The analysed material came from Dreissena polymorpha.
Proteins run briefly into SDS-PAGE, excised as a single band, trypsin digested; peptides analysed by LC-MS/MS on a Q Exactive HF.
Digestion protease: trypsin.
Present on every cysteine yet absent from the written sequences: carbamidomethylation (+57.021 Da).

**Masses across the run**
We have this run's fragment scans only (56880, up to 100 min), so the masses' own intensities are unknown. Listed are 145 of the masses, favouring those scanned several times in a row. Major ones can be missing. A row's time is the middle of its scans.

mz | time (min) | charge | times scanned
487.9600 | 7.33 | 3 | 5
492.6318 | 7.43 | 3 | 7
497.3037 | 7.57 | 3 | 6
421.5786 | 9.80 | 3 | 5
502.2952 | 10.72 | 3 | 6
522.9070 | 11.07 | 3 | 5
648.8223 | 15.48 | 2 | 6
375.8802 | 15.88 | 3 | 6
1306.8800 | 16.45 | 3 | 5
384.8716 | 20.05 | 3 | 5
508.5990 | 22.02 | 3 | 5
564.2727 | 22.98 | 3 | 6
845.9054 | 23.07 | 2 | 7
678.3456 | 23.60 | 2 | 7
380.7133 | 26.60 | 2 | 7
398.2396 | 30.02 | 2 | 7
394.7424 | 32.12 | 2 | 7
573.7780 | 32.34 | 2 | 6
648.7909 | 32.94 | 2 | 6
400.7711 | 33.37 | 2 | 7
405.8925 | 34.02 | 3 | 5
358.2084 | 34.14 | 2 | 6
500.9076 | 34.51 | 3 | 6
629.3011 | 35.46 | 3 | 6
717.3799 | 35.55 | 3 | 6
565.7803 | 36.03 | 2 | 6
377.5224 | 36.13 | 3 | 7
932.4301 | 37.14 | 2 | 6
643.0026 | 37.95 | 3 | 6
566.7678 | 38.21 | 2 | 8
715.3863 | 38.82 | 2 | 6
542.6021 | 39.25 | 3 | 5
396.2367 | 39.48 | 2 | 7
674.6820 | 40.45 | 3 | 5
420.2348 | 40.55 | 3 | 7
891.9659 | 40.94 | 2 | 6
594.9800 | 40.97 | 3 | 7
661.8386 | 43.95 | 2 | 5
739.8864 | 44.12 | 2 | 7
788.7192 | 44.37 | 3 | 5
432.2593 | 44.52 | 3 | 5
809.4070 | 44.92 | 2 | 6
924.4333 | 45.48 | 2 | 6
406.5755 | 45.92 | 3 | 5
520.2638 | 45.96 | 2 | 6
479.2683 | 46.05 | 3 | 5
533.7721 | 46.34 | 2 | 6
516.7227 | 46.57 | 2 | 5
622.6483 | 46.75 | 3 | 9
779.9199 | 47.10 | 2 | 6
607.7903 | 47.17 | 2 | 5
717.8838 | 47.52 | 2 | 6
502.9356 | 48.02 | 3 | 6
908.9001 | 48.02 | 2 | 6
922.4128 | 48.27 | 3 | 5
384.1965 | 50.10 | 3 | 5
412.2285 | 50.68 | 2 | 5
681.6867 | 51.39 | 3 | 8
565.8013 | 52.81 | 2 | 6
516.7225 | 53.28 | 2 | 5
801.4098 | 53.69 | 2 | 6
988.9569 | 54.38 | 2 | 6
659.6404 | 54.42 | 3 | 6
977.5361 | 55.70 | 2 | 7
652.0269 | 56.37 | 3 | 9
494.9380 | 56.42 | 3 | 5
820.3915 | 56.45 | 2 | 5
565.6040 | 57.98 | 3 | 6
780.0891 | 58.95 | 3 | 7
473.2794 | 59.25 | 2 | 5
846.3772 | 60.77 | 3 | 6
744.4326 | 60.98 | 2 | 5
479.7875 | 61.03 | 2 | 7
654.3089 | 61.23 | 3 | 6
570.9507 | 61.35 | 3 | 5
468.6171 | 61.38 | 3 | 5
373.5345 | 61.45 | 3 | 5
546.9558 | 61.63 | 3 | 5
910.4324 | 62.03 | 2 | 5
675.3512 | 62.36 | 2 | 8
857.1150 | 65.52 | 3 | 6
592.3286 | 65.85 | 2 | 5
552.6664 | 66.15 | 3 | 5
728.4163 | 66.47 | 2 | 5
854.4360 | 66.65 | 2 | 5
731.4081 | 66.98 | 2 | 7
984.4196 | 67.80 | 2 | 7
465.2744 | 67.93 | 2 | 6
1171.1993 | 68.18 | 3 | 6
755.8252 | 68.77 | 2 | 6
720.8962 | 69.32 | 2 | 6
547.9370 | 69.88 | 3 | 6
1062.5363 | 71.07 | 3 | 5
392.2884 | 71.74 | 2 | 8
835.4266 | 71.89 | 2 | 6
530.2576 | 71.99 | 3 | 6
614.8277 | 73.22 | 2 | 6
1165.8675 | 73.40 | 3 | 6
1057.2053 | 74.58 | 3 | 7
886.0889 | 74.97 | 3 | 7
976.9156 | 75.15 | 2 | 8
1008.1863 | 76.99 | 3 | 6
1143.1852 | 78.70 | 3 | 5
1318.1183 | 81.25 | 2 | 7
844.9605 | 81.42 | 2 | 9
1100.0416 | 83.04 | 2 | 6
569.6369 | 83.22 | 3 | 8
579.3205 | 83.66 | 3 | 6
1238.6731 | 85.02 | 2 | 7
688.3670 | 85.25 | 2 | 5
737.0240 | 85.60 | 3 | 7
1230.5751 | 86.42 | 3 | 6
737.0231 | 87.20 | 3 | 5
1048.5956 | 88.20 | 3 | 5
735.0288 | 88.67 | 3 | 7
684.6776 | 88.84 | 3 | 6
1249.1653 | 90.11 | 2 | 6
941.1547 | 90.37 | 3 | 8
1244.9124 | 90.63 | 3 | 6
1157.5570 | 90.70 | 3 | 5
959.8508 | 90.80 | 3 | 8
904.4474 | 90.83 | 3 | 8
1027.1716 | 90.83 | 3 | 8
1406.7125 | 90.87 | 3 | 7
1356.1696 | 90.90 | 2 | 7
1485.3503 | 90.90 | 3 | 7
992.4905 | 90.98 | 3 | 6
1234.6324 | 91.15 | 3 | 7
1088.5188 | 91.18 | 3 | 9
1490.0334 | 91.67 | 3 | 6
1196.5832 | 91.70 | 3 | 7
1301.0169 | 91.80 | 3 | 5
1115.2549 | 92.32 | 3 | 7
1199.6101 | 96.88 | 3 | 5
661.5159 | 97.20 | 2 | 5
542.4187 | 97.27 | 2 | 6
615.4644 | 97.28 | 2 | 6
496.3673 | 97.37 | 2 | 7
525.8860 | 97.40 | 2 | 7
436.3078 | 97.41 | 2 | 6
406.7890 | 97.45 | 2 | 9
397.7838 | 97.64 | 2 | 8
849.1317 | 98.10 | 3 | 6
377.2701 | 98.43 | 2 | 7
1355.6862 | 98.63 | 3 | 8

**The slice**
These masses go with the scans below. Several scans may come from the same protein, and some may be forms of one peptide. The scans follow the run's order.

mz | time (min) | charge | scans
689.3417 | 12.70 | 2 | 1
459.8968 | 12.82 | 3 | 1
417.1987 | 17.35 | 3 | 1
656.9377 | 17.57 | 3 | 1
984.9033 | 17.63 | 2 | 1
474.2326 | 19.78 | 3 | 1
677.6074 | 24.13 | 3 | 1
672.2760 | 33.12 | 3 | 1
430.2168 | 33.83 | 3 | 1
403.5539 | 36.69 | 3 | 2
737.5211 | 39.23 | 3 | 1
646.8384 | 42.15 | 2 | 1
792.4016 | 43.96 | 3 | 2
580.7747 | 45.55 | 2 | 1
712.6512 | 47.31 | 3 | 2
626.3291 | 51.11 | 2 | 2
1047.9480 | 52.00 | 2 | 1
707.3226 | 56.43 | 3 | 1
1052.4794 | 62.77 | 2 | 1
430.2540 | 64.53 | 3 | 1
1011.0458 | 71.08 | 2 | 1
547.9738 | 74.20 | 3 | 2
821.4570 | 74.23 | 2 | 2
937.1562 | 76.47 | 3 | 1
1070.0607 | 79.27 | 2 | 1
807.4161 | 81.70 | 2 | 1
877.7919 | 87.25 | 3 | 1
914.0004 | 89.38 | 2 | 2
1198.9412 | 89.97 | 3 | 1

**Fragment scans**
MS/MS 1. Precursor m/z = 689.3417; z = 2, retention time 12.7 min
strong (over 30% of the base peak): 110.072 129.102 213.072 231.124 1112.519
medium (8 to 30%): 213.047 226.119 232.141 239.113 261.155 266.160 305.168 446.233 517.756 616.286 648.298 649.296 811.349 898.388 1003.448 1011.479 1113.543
Leading candidate: KHTLSYSDANNK
Assignment confidence: 99%
Other possibilities: -
Source protein: succinate dehydrogenase (DPMN_021450, A0A9D4NM66)
Labelled peaks: 110.072 = immonium H | 129.102 = y1-18 | 239.113 = int(HT) | 261.155 = y2 | 266.160 = b2 | 446.233 = y4 | 616.286 = b11^2 | 648.298 = y6 | 811.349 = y7 | 898.388 = y8 | 1011.479 = y9 | 1112.519 = y10

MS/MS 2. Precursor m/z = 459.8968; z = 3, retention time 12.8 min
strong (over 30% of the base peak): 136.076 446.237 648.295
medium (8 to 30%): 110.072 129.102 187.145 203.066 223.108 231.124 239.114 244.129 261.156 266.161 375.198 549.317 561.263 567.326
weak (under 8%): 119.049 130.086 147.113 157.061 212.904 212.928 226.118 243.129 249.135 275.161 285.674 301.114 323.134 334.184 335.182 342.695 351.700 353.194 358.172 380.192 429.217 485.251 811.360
Same neutral mass as scan 1, in a different charge state and at about the same time. The peaks in common include scan 1's b2, y2, y4, y6 and y7.
Leading candidate: KHTLSYSDANNK
Assignment confidence: 99%
Other possibilities: -
Source protein: succinate dehydrogenase (DPMN_021450, A0A9D4NM66)
Labelled peaks: 110.072 = immonium H | 129.102 = y1-18 | 130.086 = y1-17 | 136.076 = immonium Y | 147.113 = y1 | 203.066 = int(SD) | 239.114 = int(HT) | 244.129 = y2-17 | 249.135 = b2-17 | 261.156 = y2 | 266.161 = b2 | 275.161 = b5-18^2 | 301.114 = int(DAN) | 358.172 = y3-17 | 375.198 = y3 | 446.237 = y4 | 549.317 = b5-18 | 561.263 = y5 | 567.326 = b5 | 648.295 = y6 | 811.360 = y7

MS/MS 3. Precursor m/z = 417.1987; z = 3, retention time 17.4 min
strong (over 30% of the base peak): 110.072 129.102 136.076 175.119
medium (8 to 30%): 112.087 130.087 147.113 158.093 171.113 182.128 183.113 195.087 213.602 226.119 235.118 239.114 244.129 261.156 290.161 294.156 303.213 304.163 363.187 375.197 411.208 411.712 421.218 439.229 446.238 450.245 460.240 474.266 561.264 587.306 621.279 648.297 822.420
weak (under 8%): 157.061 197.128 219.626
Relative to scan 2, the neutral mass is about 128.09 Da lighter. Recurring here: scan 2's y1, y2, y3, y4, y5 and y6. Moved by the same mass: that scan's b5 to 439.229 (b4 here).
Leading candidate: HTLSYSDANNK
Assignment confidence: 99%
Other possibilities: -
Source protein: succinate dehydrogenase (DPMN_021450, A0A9D4NM66)
Labelled peaks: 110.072 = immonium H | 129.102 = y1-18 | 130.087 = y1-17 | 136.076 = immonium Y | 147.113 = y1 | 239.114 = b2 | 244.129 = y2-17 | 261.156 = y2 | 375.197 = y3 | 421.218 = b4-18 | 439.229 = b4 | 446.238 = y4 | 561.264 = y5 | 648.297 = y6

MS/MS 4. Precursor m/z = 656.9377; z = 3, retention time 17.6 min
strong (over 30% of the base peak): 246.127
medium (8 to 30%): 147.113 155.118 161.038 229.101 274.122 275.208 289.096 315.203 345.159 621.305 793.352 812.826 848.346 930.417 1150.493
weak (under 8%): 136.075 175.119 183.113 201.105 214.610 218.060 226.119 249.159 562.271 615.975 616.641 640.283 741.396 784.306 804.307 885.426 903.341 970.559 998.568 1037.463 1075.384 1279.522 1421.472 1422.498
Leading candidate: CLAGCQEGYHGDACDKK
Assignment confidence: 99%
Other possibilities: -
Source protein: Uncharacterized protein (DPMN_091589, A0A9D4R041)
Labelled peaks: 136.075 = immonium Y | 147.113 = y1 | 218.060 = int(GC) | 246.127 = a2 | 274.122 = b2 | 275.208 = y2 | 289.096 = int(CQ) | 345.159 = b3 | 621.305 = y5 | 793.352 = y7 | 804.307 = y14-17^2 | 812.826 = y14^2 | 848.346 = y15^2 | 903.341 = b16-17^2 | 930.417 = y8 | 1150.493 = y10

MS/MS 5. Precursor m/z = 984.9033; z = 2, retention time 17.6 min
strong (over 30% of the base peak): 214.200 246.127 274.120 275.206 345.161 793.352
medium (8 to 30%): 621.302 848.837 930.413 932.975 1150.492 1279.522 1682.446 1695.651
Same neutral mass as scan 4, at another charge and at about the same time. The peaks in common include that scan's b2, b3, y2, y5, y7, y8 and y10.
Leading candidate: CLAGCQEGYHGDACDKK
Assignment confidence: 99%
Other possibilities: -
Source protein: Uncharacterized protein (DPMN_091589, A0A9D4R041)
Labelled peaks: 246.127 = a2 | 274.120 = b2 | 275.206 = y2 | 345.161 = b3 | 621.302 = y5 | 793.352 = y7 | 930.413 = y8 | 1150.492 = y10 | 1279.522 = y11

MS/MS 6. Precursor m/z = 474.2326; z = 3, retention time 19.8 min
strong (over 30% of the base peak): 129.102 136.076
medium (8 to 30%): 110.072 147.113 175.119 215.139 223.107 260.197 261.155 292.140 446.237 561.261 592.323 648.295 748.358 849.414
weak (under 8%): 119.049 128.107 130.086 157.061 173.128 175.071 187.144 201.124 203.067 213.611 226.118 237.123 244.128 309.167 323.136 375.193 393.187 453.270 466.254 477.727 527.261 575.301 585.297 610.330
Compared with scan 1, the neutral mass is about 43.01 Da heavier. The peaks in common include scan 1's y2, y4 and y6. Shifted by that mass: scan 1's b2 to 309.167.
Leading candidate: K(+43.01)HTLSYSDANNK
Assignment confidence: 75%
Other possibilities: (+43.01)-KHTLSYSDANNK [15%]
The site of the modification is ambiguous.
Source protein: succinate dehydrogenase (DPMN_021450, A0A9D4NM66)
Labelled peaks, assuming the first: 110.072 = immonium H | 129.102 = y1-18 | 130.086 = y1-17 | 136.076 = immonium Y | 147.113 = y1 | 173.128 = int(LS-28) | 175.071 = int(SD-28) | 187.144 = int(TL-28) | 201.124 = int(LS) | 203.067 = int(SD) | 215.139 = int(TL) | 244.128 = y2-17 | 261.155 = y2 | 292.140 = b2-17 | 309.167 = b2 | 393.187 = b3-17 | 446.237 = y4 | 561.261 = y5 | 592.323 = b5-18 | 610.330 = b5 | 648.295 = y6

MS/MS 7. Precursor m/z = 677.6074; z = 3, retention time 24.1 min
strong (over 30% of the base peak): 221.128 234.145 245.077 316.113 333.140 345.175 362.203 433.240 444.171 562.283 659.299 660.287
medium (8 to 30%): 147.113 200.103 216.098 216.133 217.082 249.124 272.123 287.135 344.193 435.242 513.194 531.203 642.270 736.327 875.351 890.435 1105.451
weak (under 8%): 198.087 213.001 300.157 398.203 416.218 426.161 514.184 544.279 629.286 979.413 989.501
Leading candidate: VGDASLDCSM(+15.99)NEADDCKK
Assignment confidence: 90%
Other possibilities: -
Source protein: Uncharacterized protein (DPMN_091589, A0A9D4R041)
Labelled peaks: 147.113 = y1 | 272.123 = b3 | 435.242 = y3 | 736.327 = y6 | 979.413 = y8

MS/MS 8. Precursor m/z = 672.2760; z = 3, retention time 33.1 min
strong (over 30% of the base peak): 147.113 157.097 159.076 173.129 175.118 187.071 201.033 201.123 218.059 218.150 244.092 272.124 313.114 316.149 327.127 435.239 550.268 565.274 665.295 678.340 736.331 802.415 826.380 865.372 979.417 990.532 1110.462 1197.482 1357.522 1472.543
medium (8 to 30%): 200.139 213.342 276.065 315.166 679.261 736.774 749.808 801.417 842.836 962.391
Compared with scan 7, the neutral mass is about 15.99 Da lighter. Recurring here: scan 7's b3, y1, y3, y6 and y8.
Leading candidate: VGDASLDCSMNEADDCKK
Assignment confidence: 99%
Other possibilities: -
Source protein: Uncharacterized protein (DPMN_091589, A0A9D4R041)
Labelled peaks: 147.113 = y1 | 157.097 = b2 | 159.076 = int(AS) | 173.129 = int(SL-28) | 187.071 = int(DA) | 201.123 = int(SL) | 244.092 = int(NE) | 272.124 = b3 | 276.065 = int(DC) | 316.149 = int(SLD) | 435.239 = y3 | 550.268 = y4 | 665.295 = y5 | 679.261 = y11^2 | 736.331 = y6 | 736.774 = y12^2 | 865.372 = y7 | 962.391 = y8-17 | 979.417 = y8 | 1110.462 = y9 | 1197.482 = y10 | 1357.522 = y11 | 1472.543 = y12

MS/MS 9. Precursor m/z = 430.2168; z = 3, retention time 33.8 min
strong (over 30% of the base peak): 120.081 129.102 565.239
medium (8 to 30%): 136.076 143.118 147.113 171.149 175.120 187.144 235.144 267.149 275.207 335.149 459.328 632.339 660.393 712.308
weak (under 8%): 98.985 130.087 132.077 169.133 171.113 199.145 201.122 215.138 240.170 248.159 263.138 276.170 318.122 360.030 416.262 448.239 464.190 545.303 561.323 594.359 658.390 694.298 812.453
Leading candidate: NCAFTTTAFKK
Assignment confidence: 90%
Other possibilities: -
Source protein: Uncharacterized protein (DPMN_091589, A0A9D4R041)
Labelled peaks: 120.081 = immonium F | 129.102 = y1-18 | 130.087 = y1-17 | 147.113 = y1 | 275.207 = y2 | 318.122 = a3 | 594.359 = y5

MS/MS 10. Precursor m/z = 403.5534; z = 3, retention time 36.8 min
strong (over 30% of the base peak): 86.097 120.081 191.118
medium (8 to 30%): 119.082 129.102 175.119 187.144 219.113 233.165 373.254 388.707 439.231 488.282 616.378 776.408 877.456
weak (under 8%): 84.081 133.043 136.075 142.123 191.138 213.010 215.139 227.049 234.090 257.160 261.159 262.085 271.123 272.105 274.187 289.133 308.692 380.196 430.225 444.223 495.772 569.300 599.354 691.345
Leading candidate: AFITCKDVVR
Assignment confidence: 99%
Other possibilities: -
Source protein: Uncharacterized protein (DPMN_006176, A0A9D4RXI0)
Labelled peaks: 84.081 = immonium K-17 | 86.097 = immonium L/I | 120.081 = immonium F | 133.043 = immonium C(cam) | 175.119 = y1 | 187.144 = int(IT-28) | 191.118 = a2 | 215.139 = int(IT) | 219.113 = b2 | 233.165 = int(FI-28) | 234.090 = int(TC-28) | 257.160 = y2-17 | 261.159 = int(FI) | 262.085 = int(TC) | 274.187 = y2 | 289.133 = int(CK) | 308.692 = y5^2 | 373.254 = y3 | 380.196 = y6-17^2 | 388.707 = y6^2 | 430.225 = y7-18^2 | 439.231 = y7^2 | 488.282 = y4 | 495.772 = y8^2 | 599.354 = y5-17 | 616.378 = y5 | 776.408 = y6 | 877.456 = y7

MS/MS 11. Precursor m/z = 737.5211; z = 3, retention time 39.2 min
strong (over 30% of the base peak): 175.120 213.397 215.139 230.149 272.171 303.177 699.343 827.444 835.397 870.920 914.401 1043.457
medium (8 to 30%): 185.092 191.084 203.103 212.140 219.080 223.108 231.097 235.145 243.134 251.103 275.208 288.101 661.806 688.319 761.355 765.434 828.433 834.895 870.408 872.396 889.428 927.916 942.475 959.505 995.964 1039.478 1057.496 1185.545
Leading candidate: no peptide assigned

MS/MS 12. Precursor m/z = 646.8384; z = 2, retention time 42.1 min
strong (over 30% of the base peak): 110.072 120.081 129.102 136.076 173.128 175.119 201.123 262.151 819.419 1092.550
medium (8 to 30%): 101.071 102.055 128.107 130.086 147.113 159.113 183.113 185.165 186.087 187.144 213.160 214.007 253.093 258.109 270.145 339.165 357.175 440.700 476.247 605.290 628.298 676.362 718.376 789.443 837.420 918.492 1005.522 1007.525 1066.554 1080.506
Leading candidate: VTSSVTIEVDSR
Assignment confidence: 99%
Other possibilities: -
Source protein: Uncharacterized protein (DPMN_091589, A0A9D4R041)
Labelled peaks: 102.055 = immonium E | 173.128 = a2 | 175.119 = y1 | 183.113 = b2-18 | 201.123 = b2 | 262.151 = y2 | 270.145 = b3-18 | 357.175 = b4-18 | 476.247 = y4 | 605.290 = y5 | 718.376 = y6 | 819.419 = y7 | 918.492 = y8 | 1005.522 = y9 | 1092.550 = y10

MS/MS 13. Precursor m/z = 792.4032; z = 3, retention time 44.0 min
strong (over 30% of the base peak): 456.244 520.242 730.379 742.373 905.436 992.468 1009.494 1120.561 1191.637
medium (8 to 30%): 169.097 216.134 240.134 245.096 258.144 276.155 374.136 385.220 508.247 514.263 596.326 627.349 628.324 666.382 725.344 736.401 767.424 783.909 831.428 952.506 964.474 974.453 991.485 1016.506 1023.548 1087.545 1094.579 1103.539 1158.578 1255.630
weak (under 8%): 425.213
Leading candidate: RLDEIDYSKPAAGQTPLPM(+15.99)EK
Assignment confidence: 99%
Other possibilities: -
Source protein: succinate dehydrogenase (DPMN_021450, A0A9D4NM66)
Labelled peaks: 169.097 = int(PA) | 216.134 = int(SK) | 240.134 = int(PAA) | 245.096 = int(PM(+15.99)) | 258.144 = y2-18 | 276.155 = y2 | 374.136 = int(PM(+15.99)E) | 385.220 = b3 | 425.213 = int(PAAGQ) | 456.244 = y4-64 | 514.263 = b4 | 520.242 = y4 | 596.326 = y12-64^2 | 627.349 = b5 | 628.324 = y12^2 | 666.382 = y6-64 | 725.344 = b6-17 | 730.379 = y6 | 742.373 = b6 | 831.428 = y7 | 905.436 = b7 | 952.506 = y9-64 | 964.474 = a8 | 974.453 = b8-18 | 992.468 = b8 | 1016.506 = y9 | 1023.548 = y10-64 | 1087.545 = y10 | 1094.579 = y11-64 | 1103.539 = b9-17 | 1120.561 = b9 | 1158.578 = y11 | 1191.637 = y12-64 | 1255.630 = y12

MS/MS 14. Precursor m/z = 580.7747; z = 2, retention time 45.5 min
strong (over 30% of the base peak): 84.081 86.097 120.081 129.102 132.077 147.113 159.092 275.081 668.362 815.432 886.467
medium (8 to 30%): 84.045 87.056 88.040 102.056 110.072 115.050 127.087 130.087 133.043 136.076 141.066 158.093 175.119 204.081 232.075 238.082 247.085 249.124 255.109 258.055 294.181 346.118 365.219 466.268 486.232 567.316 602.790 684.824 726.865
Leading candidate: NCAFTTTAFK
Assignment confidence: 99%
Other possibilities: -
Source protein: Uncharacterized protein (DPMN_091589, A0A9D4R041)
Labelled peaks: 84.081 = immonium K-17 | 87.056 = a1 | 120.081 = immonium F | 129.102 = y1-18 | 130.087 = y1-17 | 133.043 = immonium C(cam) | 147.113 = y1 | 204.081 = int(CA-28) | 232.075 = int(CA) | 247.085 = a2 | 249.124 = int(FT) | 258.055 = b2-17 | 275.081 = b2 | 294.181 = y2 | 346.118 = b3 | 365.219 = y3 | 466.268 = y4 | 567.316 = y5 | 668.362 = y6 | 815.432 = y7 | 886.467 = y8

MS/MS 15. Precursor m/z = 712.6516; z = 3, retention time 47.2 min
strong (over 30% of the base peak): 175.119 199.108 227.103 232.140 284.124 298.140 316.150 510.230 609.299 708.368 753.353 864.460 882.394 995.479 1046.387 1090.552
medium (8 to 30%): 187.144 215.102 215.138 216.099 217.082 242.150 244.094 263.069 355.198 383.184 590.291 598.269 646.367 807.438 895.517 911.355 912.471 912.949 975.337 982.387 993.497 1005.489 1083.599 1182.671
Leading candidate: AHEM(+15.99)IDM(+15.99)DAPEGVVVYDGR
Assignment confidence: 99%
Other possibilities: -
Source protein: Uncharacterized protein (DPMN_091589, A0A9D4R041)
Labelled peaks: 175.119 = y1 | 199.108 = int(PE-28) | 227.103 = int(PE) | 232.140 = y2 | 263.069 = int(DM(+15.99)) | 284.124 = int(DAP) | 298.140 = int(APE) | 510.230 = y4 | 598.269 = b5 | 609.299 = y5 | 708.368 = y6 | 807.438 = y7 | 864.460 = y8 | 911.355 = b8-64 | 982.387 = b9-64 | 993.497 = y9 | 1046.387 = b9 | 1090.552 = y10

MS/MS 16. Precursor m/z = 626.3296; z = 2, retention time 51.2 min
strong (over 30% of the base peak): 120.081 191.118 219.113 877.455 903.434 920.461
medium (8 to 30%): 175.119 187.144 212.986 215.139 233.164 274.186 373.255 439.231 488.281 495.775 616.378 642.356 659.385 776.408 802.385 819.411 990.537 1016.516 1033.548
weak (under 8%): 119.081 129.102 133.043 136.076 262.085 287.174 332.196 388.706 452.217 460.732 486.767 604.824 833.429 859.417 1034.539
Relative to scan 10, the neutral mass is about 43.01 Da heavier. Recurring here: that scan's b2, y1, y2, y3 and y4. Shifted by that mass, divided by the ion's charge: that scan's y5 to 659.385, y6 to 819.411, y7 to 920.461, y7^2 to 460.732.
Leading candidate: AFITCK(+43.01)DVVR
Assignment confidence: 90%
Other possibilities: -
Source protein: Uncharacterized protein (DPMN_006176, A0A9D4RXI0)
Labelled peaks: 120.081 = immonium F | 133.043 = immonium C(cam) | 175.119 = y1 | 187.144 = int(IT-28) | 191.118 = a2 | 215.139 = int(IT) | 219.113 = b2 | 262.085 = int(TC) | 274.186 = y2 | 332.196 = b3 | 373.255 = y3 | 452.217 = y7-17^2 | 460.732 = y7^2 | 488.281 = y4 | 642.356 = y5-17 | 659.385 = y5 | 802.385 = y6-17 | 819.411 = y6 | 903.434 = y7-17 | 920.461 = y7 | 1016.516 = y8-17 | 1033.548 = y8

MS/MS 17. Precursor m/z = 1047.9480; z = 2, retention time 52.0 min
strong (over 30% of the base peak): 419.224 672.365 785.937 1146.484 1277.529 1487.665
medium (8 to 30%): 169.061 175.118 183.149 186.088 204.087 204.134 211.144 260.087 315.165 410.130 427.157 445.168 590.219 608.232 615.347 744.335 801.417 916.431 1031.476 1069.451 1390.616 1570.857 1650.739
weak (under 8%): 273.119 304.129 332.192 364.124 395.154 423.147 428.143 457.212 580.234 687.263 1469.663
Leading candidate: GQSGDYPIMDDDEGPVSQGK
Assignment confidence: 99%
Other possibilities: -
Source protein: Uncharacterized protein (DPMN_091589, A0A9D4R041)
Labelled peaks: 169.061 = b2-17 | 183.149 = int(PI-28) | 186.088 = b2 | 204.134 = y2 | 211.144 = int(PI) | 260.087 = int(SGD) | 273.119 = b3 | 315.165 = y3-17 | 332.192 = y3 | 419.224 = y4 | 423.147 = int(SGDY) | 427.157 = b5-18 | 428.143 = b5-17 | 445.168 = b5 | 457.212 = int(PIMD) | 580.234 = a6 | 590.219 = b6-18 | 608.232 = b6 | 615.347 = y6 | 672.365 = y7 | 687.263 = b7-18 | 744.335 = y14^2 | 801.417 = y8 | 916.431 = y9 | 1031.476 = y10 | 1146.484 = y11 | 1277.529 = y12 | 1390.616 = y13 | 1469.663 = y14-18 | 1487.665 = y14 | 1650.739 = y15

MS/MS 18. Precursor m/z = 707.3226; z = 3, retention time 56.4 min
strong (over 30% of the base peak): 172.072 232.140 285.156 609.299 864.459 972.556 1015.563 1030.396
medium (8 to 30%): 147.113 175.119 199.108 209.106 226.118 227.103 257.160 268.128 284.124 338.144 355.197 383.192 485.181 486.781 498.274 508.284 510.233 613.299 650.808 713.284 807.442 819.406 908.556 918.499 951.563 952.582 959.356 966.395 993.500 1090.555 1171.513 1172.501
Relative to scan 15, this peptide measures about 15.99 Da lighter. Recurring here: that scan's y1, y2, y4, y5, y7, y8, y9 and y10. Shifted by that mass: scan 15's b9 to 1030.396.
Leading candidate: AHEM(+15.99)IDMDAPEGVVVYDGR
Assignment confidence: 98%
Other possibilities: -
Source protein: Uncharacterized protein (DPMN_091589, A0A9D4R041)
Labelled peaks: 175.119 = y1 | 209.106 = b2 | 232.140 = y2 | 284.124 = int(DAP) | 338.144 = b3 | 383.192 = int(PEGV) | 485.181 = b4 | 510.233 = y4 | 609.299 = y5 | 713.284 = b6 | 807.442 = y7 | 864.459 = y8 | 959.356 = b8 | 966.395 = b9-64 | 993.500 = y9 | 1030.396 = b9 | 1090.555 = y10

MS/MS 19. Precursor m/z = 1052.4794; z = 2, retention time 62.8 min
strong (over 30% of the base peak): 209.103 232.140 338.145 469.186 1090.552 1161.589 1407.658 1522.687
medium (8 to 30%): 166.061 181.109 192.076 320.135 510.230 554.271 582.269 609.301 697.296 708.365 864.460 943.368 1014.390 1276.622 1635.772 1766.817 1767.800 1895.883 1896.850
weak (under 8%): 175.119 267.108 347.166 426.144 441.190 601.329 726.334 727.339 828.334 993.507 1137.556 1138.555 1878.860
Compared with scan 18, the neutral mass is about 16.00 Da lighter. Shared peaks include that scan's b3, y1, y2, y4, y5, y8, y9 and y10. Moved by the same mass: scan 18's b4 to 469.186, b6 to 697.296, b8 to 943.368, b9 to 1014.390.
Leading candidate: AHEMIDMDAPEGVVVYDGR
Assignment confidence: 99%
Other possibilities: -
Source protein: Uncharacterized protein (DPMN_091589, A0A9D4R041)
Labelled peaks: 175.119 = y1 | 181.109 = a2 | 209.103 = b2 | 232.140 = y2 | 267.108 = int(HE) | 320.135 = b3-18 | 338.145 = b3 | 347.166 = y3 | 441.190 = a4 | 469.186 = b4 | 510.230 = y4 | 554.271 = a5 | 582.269 = b5 | 609.301 = y5 | 697.296 = b6 | 708.365 = y6 | 828.334 = b7 | 864.460 = y8 | 943.368 = b8 | 993.507 = y9 | 1014.390 = b9 | 1090.552 = y10 | 1161.589 = y11 | 1276.622 = y12 | 1407.658 = y13 | 1522.687 = y14 | 1635.772 = y15 | 1766.817 = y16 | 1895.883 = y17

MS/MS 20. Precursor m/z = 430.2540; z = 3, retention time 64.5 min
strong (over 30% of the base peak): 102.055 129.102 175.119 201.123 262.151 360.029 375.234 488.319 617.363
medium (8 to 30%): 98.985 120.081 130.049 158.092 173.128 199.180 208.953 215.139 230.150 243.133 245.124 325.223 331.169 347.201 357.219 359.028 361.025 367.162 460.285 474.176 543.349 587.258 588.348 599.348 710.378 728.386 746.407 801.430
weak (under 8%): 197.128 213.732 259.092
Leading candidate: TKLSLEELLSR
Assignment confidence: 99%
Other possibilities: -
Source protein: Glucose-6-phosphate 1-dehydrogenase (DPMN_018013, A0A9D4NGH1)
Labelled peaks: 102.055 = immonium E | 158.092 = y1-17 | 173.128 = int(LS-28) | 175.119 = y1 | 201.123 = int(LS) | 215.139 = int(LE-28) | 230.150 = b2 | 243.133 = int(LE) | 245.124 = y2-17 | 259.092 = int(EE) | 262.151 = y2 | 325.223 = b3-18 | 375.234 = y3 | 488.319 = y4 | 543.349 = b5 | 599.348 = y5-18 | 617.363 = y5 | 728.386 = y6-18 | 746.407 = y6 | 801.430 = b7

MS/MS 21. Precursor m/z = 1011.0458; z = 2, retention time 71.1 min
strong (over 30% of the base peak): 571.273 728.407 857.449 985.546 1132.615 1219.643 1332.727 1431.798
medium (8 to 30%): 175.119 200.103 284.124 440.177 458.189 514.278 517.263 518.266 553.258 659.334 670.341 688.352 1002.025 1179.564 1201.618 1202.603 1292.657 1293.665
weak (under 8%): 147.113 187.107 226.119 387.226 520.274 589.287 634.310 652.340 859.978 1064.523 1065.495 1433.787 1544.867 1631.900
Leading candidate: DSVSSIVISFKEPIGTQGR via the M+1 peak
Assignment confidence: 99%
Other possibilities: -
Source protein: Glucose-6-phosphate 1-dehydrogenase (DPMN_018013, A0A9D4NGH1)
Labelled peaks: 175.119 = y1 | 187.107 = int(SV) | 284.124 = b3-18 | 387.226 = int(VSSI) | 458.189 = b5-18 | 518.266 = y5 | 571.273 = b6-18 | 589.287 = b6 | 670.341 = b7-18 | 688.352 = b7 | 728.407 = y7 | 857.449 = y8 | 859.978 = y16^2 | 985.546 = y9 | 1002.025 = p-17^2 | 1132.615 = y10 | 1202.603 = y11-17 | 1219.643 = y11 | 1332.727 = y12 | 1431.798 = y13 | 1544.867 = y14 | 1631.900 = y15

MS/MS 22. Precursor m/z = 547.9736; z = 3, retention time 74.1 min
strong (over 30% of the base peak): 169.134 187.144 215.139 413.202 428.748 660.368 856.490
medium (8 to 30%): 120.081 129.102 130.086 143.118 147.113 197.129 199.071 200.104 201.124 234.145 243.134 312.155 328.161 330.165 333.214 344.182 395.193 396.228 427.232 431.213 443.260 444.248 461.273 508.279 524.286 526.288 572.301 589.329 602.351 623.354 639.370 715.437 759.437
Leading candidate: APLASEENILSTLGPK via the M+2 peak
Assignment confidence: 60%
Other possibilities: another sequence or form [40%]
Source protein: Uncharacterized protein (DPMN_091589, A0A9D4R041), if the peptide is right
Labelled peaks: 129.102 = y1-18 | 130.086 = y1-17 | 147.113 = y1 | 602.351 = y6 | 715.437 = y7

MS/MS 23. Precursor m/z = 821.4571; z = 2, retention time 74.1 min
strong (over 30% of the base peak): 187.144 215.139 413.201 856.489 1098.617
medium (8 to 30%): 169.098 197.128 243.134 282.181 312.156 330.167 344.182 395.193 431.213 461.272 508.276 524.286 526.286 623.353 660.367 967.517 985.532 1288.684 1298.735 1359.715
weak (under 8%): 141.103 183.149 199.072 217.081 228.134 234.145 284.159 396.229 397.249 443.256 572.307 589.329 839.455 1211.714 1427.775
Leading candidate: no confident match

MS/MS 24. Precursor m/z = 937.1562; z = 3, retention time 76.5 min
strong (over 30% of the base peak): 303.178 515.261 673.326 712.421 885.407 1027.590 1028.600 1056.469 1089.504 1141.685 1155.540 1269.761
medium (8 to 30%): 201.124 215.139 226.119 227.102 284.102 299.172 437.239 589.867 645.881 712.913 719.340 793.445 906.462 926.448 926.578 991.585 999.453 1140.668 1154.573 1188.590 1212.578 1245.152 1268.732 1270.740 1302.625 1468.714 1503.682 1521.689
Leading candidate: SIPPIELKDVVLGQYVGNPDGTPDQR via the M+2 peak
Assignment confidence: 90%
Other possibilities: -
Source protein: Glucose-6-phosphate 1-dehydrogenase (DPMN_018013, A0A9D4NGH1)
Labelled peaks: 201.124 = b2 | 299.172 = int(LGQ) | 303.178 = y2 | 437.239 = int(PPIE) | 515.261 = y4 | 673.326 = y6 | 885.407 = y8 | 999.453 = y9 | 1056.469 = y10 | 1155.540 = y11 | 1503.682 = y14

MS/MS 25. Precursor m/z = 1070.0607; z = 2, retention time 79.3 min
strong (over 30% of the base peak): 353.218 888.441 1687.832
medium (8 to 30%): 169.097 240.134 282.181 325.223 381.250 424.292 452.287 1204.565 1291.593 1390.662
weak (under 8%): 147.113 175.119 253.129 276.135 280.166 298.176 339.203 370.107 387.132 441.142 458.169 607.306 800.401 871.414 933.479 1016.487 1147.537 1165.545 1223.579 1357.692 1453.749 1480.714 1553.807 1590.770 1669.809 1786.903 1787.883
Leading candidate: APALVPTVVSGMQPPSPMFGR
Assignment confidence: 99%
Other possibilities: -
Source protein: Uncharacterized protein (DPMN_091589, A0A9D4R041)
Labelled peaks: 169.097 = b2 | 175.119 = y1 | 240.134 = b3 | 280.166 = int(VPT-18) | 282.181 = int(PAL) | 298.176 = int(VPT) | 325.223 = a4 | 353.218 = b4 | 381.250 = int(PALV) | 424.292 = a5 | 452.287 = b5 | 607.306 = y5 | 871.414 = y8-17 | 888.441 = y8 | 1147.537 = y10 | 1204.565 = y11 | 1291.593 = y12 | 1390.662 = y13 | 1590.770 = y15 | 1669.809 = y16-18 | 1687.832 = y16 | 1786.903 = y17

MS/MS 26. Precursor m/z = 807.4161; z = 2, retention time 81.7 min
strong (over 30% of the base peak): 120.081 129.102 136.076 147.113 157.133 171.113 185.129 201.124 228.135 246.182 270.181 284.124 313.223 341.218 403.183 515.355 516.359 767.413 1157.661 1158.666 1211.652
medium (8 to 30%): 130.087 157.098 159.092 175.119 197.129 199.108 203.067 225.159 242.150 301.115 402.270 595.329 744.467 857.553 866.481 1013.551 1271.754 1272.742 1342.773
Leading candidate: DSVTPTFVTAAMFVK
Assignment confidence: 99%
Other possibilities: -
Source protein: Glucose-6-phosphate 1-dehydrogenase (DPMN_018013, A0A9D4NGH1)
Labelled peaks: 120.081 = immonium F | 129.102 = y1-18 | 130.087 = y1-17 | 147.113 = y1 | 203.067 = b2 | 246.182 = y2 | 284.124 = b3-18 | 403.183 = b4 | 595.329 = y5 | 767.413 = y7 | 866.481 = y8 | 1013.551 = y9 | 1211.652 = y11

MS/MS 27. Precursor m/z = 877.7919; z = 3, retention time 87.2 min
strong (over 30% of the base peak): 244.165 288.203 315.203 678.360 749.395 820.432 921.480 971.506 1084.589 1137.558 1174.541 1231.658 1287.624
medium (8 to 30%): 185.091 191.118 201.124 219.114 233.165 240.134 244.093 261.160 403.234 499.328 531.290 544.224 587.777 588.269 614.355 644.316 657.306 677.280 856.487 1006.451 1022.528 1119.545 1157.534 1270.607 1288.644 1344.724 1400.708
Leading candidate: AFEEAEKNSPAIIFIDELDAIAPK
Assignment confidence: 99%
Other possibilities: -
Source protein: ATPase AAA-type core domain-containing protein (DPMN_084468, A0A9D4BJE8)
Labelled peaks: 185.091 = int(SP) | 191.118 = a2 | 219.114 = b2 | 233.165 = int(IF-28) | 244.165 = y2 | 261.160 = int(IF) | 315.203 = y3 | 499.328 = y5 | 587.777 = b11^2 | 614.355 = y6 | 644.316 = b12^2 | 677.280 = b6 | 856.487 = y8 | 971.506 = y9 | 1006.451 = b9 | 1084.589 = y10 | 1174.541 = b11 | 1231.658 = y11 | 1270.607 = b12-17 | 1287.624 = b12 | 1400.708 = b13

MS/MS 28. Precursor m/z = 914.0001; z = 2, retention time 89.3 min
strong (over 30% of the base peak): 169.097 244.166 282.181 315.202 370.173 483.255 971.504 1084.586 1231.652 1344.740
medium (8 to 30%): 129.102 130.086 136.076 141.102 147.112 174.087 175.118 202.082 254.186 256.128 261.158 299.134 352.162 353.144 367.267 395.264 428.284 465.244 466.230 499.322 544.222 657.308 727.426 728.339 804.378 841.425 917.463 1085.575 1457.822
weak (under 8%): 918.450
Against scan 27, the neutral mass is about 804.37 Da lighter. Recurring here: scan 27's y2, y3, y5, y10 and y11. Moved by the same mass: that scan's b9 to 202.082 (b2 here), b11 to 370.173 (b4 here), b12 to 483.255 (b5 here).
Leading candidate: NSPAIIFIDELDAIAPK
Assignment confidence: 99%
Other possibilities: -
Source protein: ATPase AAA-type core domain-containing protein (DPMN_084468, A0A9D4BJE8)
Labelled peaks: 129.102 = y1-18 | 130.086 = y1-17 | 141.102 = int(PA-28) | 147.112 = y1 | 169.097 = int(PA) | 174.087 = a2 | 202.082 = b2 | 244.166 = y2 | 256.128 = int(SPA) | 261.158 = int(IF) | 282.181 = int(PAI) | 299.134 = b3 | 315.202 = y3 | 352.162 = b4-18 | 353.144 = b4-17 | 370.173 = b4 | 395.264 = int(PAII) | 428.284 = y4 | 465.244 = b5-18 | 466.230 = b5-17 | 483.255 = b5 | 499.322 = y5 | 727.426 = y7 | 1084.586 = y10 | 1231.652 = y11 | 1344.740 = y12 | 1457.822 = y13

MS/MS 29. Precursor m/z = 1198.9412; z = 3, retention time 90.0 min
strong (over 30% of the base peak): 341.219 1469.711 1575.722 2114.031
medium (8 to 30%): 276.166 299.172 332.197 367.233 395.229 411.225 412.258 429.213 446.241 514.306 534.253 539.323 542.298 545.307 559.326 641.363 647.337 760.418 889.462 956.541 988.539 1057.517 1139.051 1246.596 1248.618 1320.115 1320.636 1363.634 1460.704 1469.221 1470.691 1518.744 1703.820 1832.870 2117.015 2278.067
Leading candidate: LNLAFVANLFNTYPALEKPDDMEVELIEETR
Assignment confidence: 99%
Other possibilities: -
Source protein: Uncharacterized protein (DPMN_006176, A0A9D4RXI0)
Labelled peaks: 276.166 = y2 | 299.172 = int(NLA) | 332.197 = int(LAF) | 341.219 = b3 | 395.229 = b4-17 | 411.225 = int(PALE) | 412.258 = b4 | 446.241 = int(NLAF) | 534.253 = y4 | 542.298 = b5-17 | 559.326 = b5 | 641.363 = b6-17 | 647.337 = y5 | 760.418 = y6 | 889.462 = y7 | 988.539 = y8 | 1057.517 = y18^2 | 1139.051 = y19^2 | 1246.596 = y21^2 | 1248.618 = y10 | 1320.115 = y22^2 | 1363.634 = y11 | 1460.704 = y25-17^2 | 1469.221 = y25^2 | 1469.711 = y25^2 isotope | 1518.744 = y26^2 | 1575.722 = y13 | 1703.820 = y14 | 1832.870 = y15 | 2114.031 = y18

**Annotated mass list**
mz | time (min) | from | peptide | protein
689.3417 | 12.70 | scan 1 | KHTLSYSDANNK | succinate dehydrogenase (A0A9D4NM66)
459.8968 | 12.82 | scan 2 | KHTLSYSDANNK | succinate dehydrogenase (A0A9D4NM66)
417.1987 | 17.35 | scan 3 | HTLSYSDANNK | succinate dehydrogenase (A0A9D4NM66)
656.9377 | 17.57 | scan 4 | CLAGCQEGYHGDACDKK | Uncharacterized protein (A0A9D4R041)
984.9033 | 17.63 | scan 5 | CLAGCQEGYHGDACDKK | Uncharacterized protein (A0A9D4R041)
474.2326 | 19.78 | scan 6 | K(+43.01)HTLSYSDANNK (site uncertain) | succinate dehydrogenase (A0A9D4NM66)
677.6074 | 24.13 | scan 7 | VGDASLDCSM(+15.99)NEADDCKK | Uncharacterized protein (A0A9D4R041)
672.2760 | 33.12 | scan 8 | VGDASLDCSMNEADDCKK | Uncharacterized protein (A0A9D4R041)
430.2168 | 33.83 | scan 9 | NCAFTTTAFKK | Uncharacterized protein (A0A9D4R041)
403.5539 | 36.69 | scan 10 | AFITCKDVVR | Uncharacterized protein (A0A9D4RXI0)
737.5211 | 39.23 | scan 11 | unknown | -
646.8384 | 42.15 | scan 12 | VTSSVTIEVDSR | Uncharacterized protein (A0A9D4R041)
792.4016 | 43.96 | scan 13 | RLDEIDYSKPAAGQTPLPM(+15.99)EK | succinate dehydrogenase (A0A9D4NM66)
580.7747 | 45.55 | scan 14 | NCAFTTTAFK | Uncharacterized protein (A0A9D4R041)
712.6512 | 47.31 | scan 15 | AHEM(+15.99)IDM(+15.99)DAPEGVVVYDGR | Uncharacterized protein (A0A9D4R041)
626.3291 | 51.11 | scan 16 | AFITCK(+43.01)DVVR | Uncharacterized protein (A0A9D4RXI0)
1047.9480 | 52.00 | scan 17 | GQSGDYPIMDDDEGPVSQGK | Uncharacterized protein (A0A9D4R041)
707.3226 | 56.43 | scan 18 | AHEM(+15.99)IDMDAPEGVVVYDGR | Uncharacterized protein (A0A9D4R041)
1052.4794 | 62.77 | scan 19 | AHEMIDMDAPEGVVVYDGR | Uncharacterized protein (A0A9D4R041)
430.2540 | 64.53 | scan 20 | TKLSLEELLSR | Glucose-6-phosphate 1-dehydrogenase (A0A9D4NGH1)
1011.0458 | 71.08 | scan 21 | DSVSSIVISFKEPIGTQGR via the M+1 peak | Glucose-6-phosphate 1-dehydrogenase (A0A9D4NGH1)
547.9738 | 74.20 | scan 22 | APLASEENILSTLGPK via the M+2 peak (uncertain) | Uncharacterized protein (A0A9D4R041), if the peptide is right
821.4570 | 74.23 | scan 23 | unknown | -
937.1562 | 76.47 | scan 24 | SIPPIELKDVVLGQYVGNPDGTPDQR via the M+2 peak | Glucose-6-phosphate 1-dehydrogenase (A0A9D4NGH1)
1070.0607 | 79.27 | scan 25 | APALVPTVVSGMQPPSPMFGR | Uncharacterized protein (A0A9D4R041)
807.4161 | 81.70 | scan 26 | DSVTPTFVTAAMFVK | Glucose-6-phosphate 1-dehydrogenase (A0A9D4NGH1)
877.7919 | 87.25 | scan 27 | AFEEAEKNSPAIIFIDELDAIAPK | ATPase AAA-type core domain-containing protein (A0A9D4BJE8)
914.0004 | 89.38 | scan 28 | NSPAIIFIDELDAIAPK | ATPase AAA-type core domain-containing protein (A0A9D4BJE8)
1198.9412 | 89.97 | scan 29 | LNLAFVANLFNTYPALEKPDDMEVELIEETR | Uncharacterized protein (A0A9D4RXI0)

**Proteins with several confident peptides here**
- Scans 1, 2, 3, 6 and 13: 3 peptides of succinate dehydrogenase (DPMN_021450, A0A9D4NM66). These scans cover residues 193-213 and 217-228 of its 256 residues.
- Scans 4, 5, 7, 8, 9, 12, 14, 15, 17, 18, 19 and 25: 8 peptides of Uncharacterized protein (DPMN_091589, A0A9D4R041). These scans cover residues 198-215, 284-294, 487-503, 673-732 and 779-790 of its 910 residues. Scan 22 may belong here too.
- Scans 10, 16 and 29: 2 peptides of Uncharacterized protein (DPMN_006176, A0A9D4RXI0). These scans cover residues 12-21 and 26-56 of its 77 residues.
- Scans 20, 21, 24 and 26: 4 peptides of Glucose-6-phosphate 1-dehydrogenase (DPMN_018013, A0A9D4NGH1). These scans cover residues 84-94, 237-255, 303-328 and 340-354 of its 525 residues.
- Scans 27 and 28: 2 peptides of ATPase AAA-type core domain-containing protein (DPMN_084468, A0A9D4BJE8). These scans cover residues 15-38 of its 67 residues.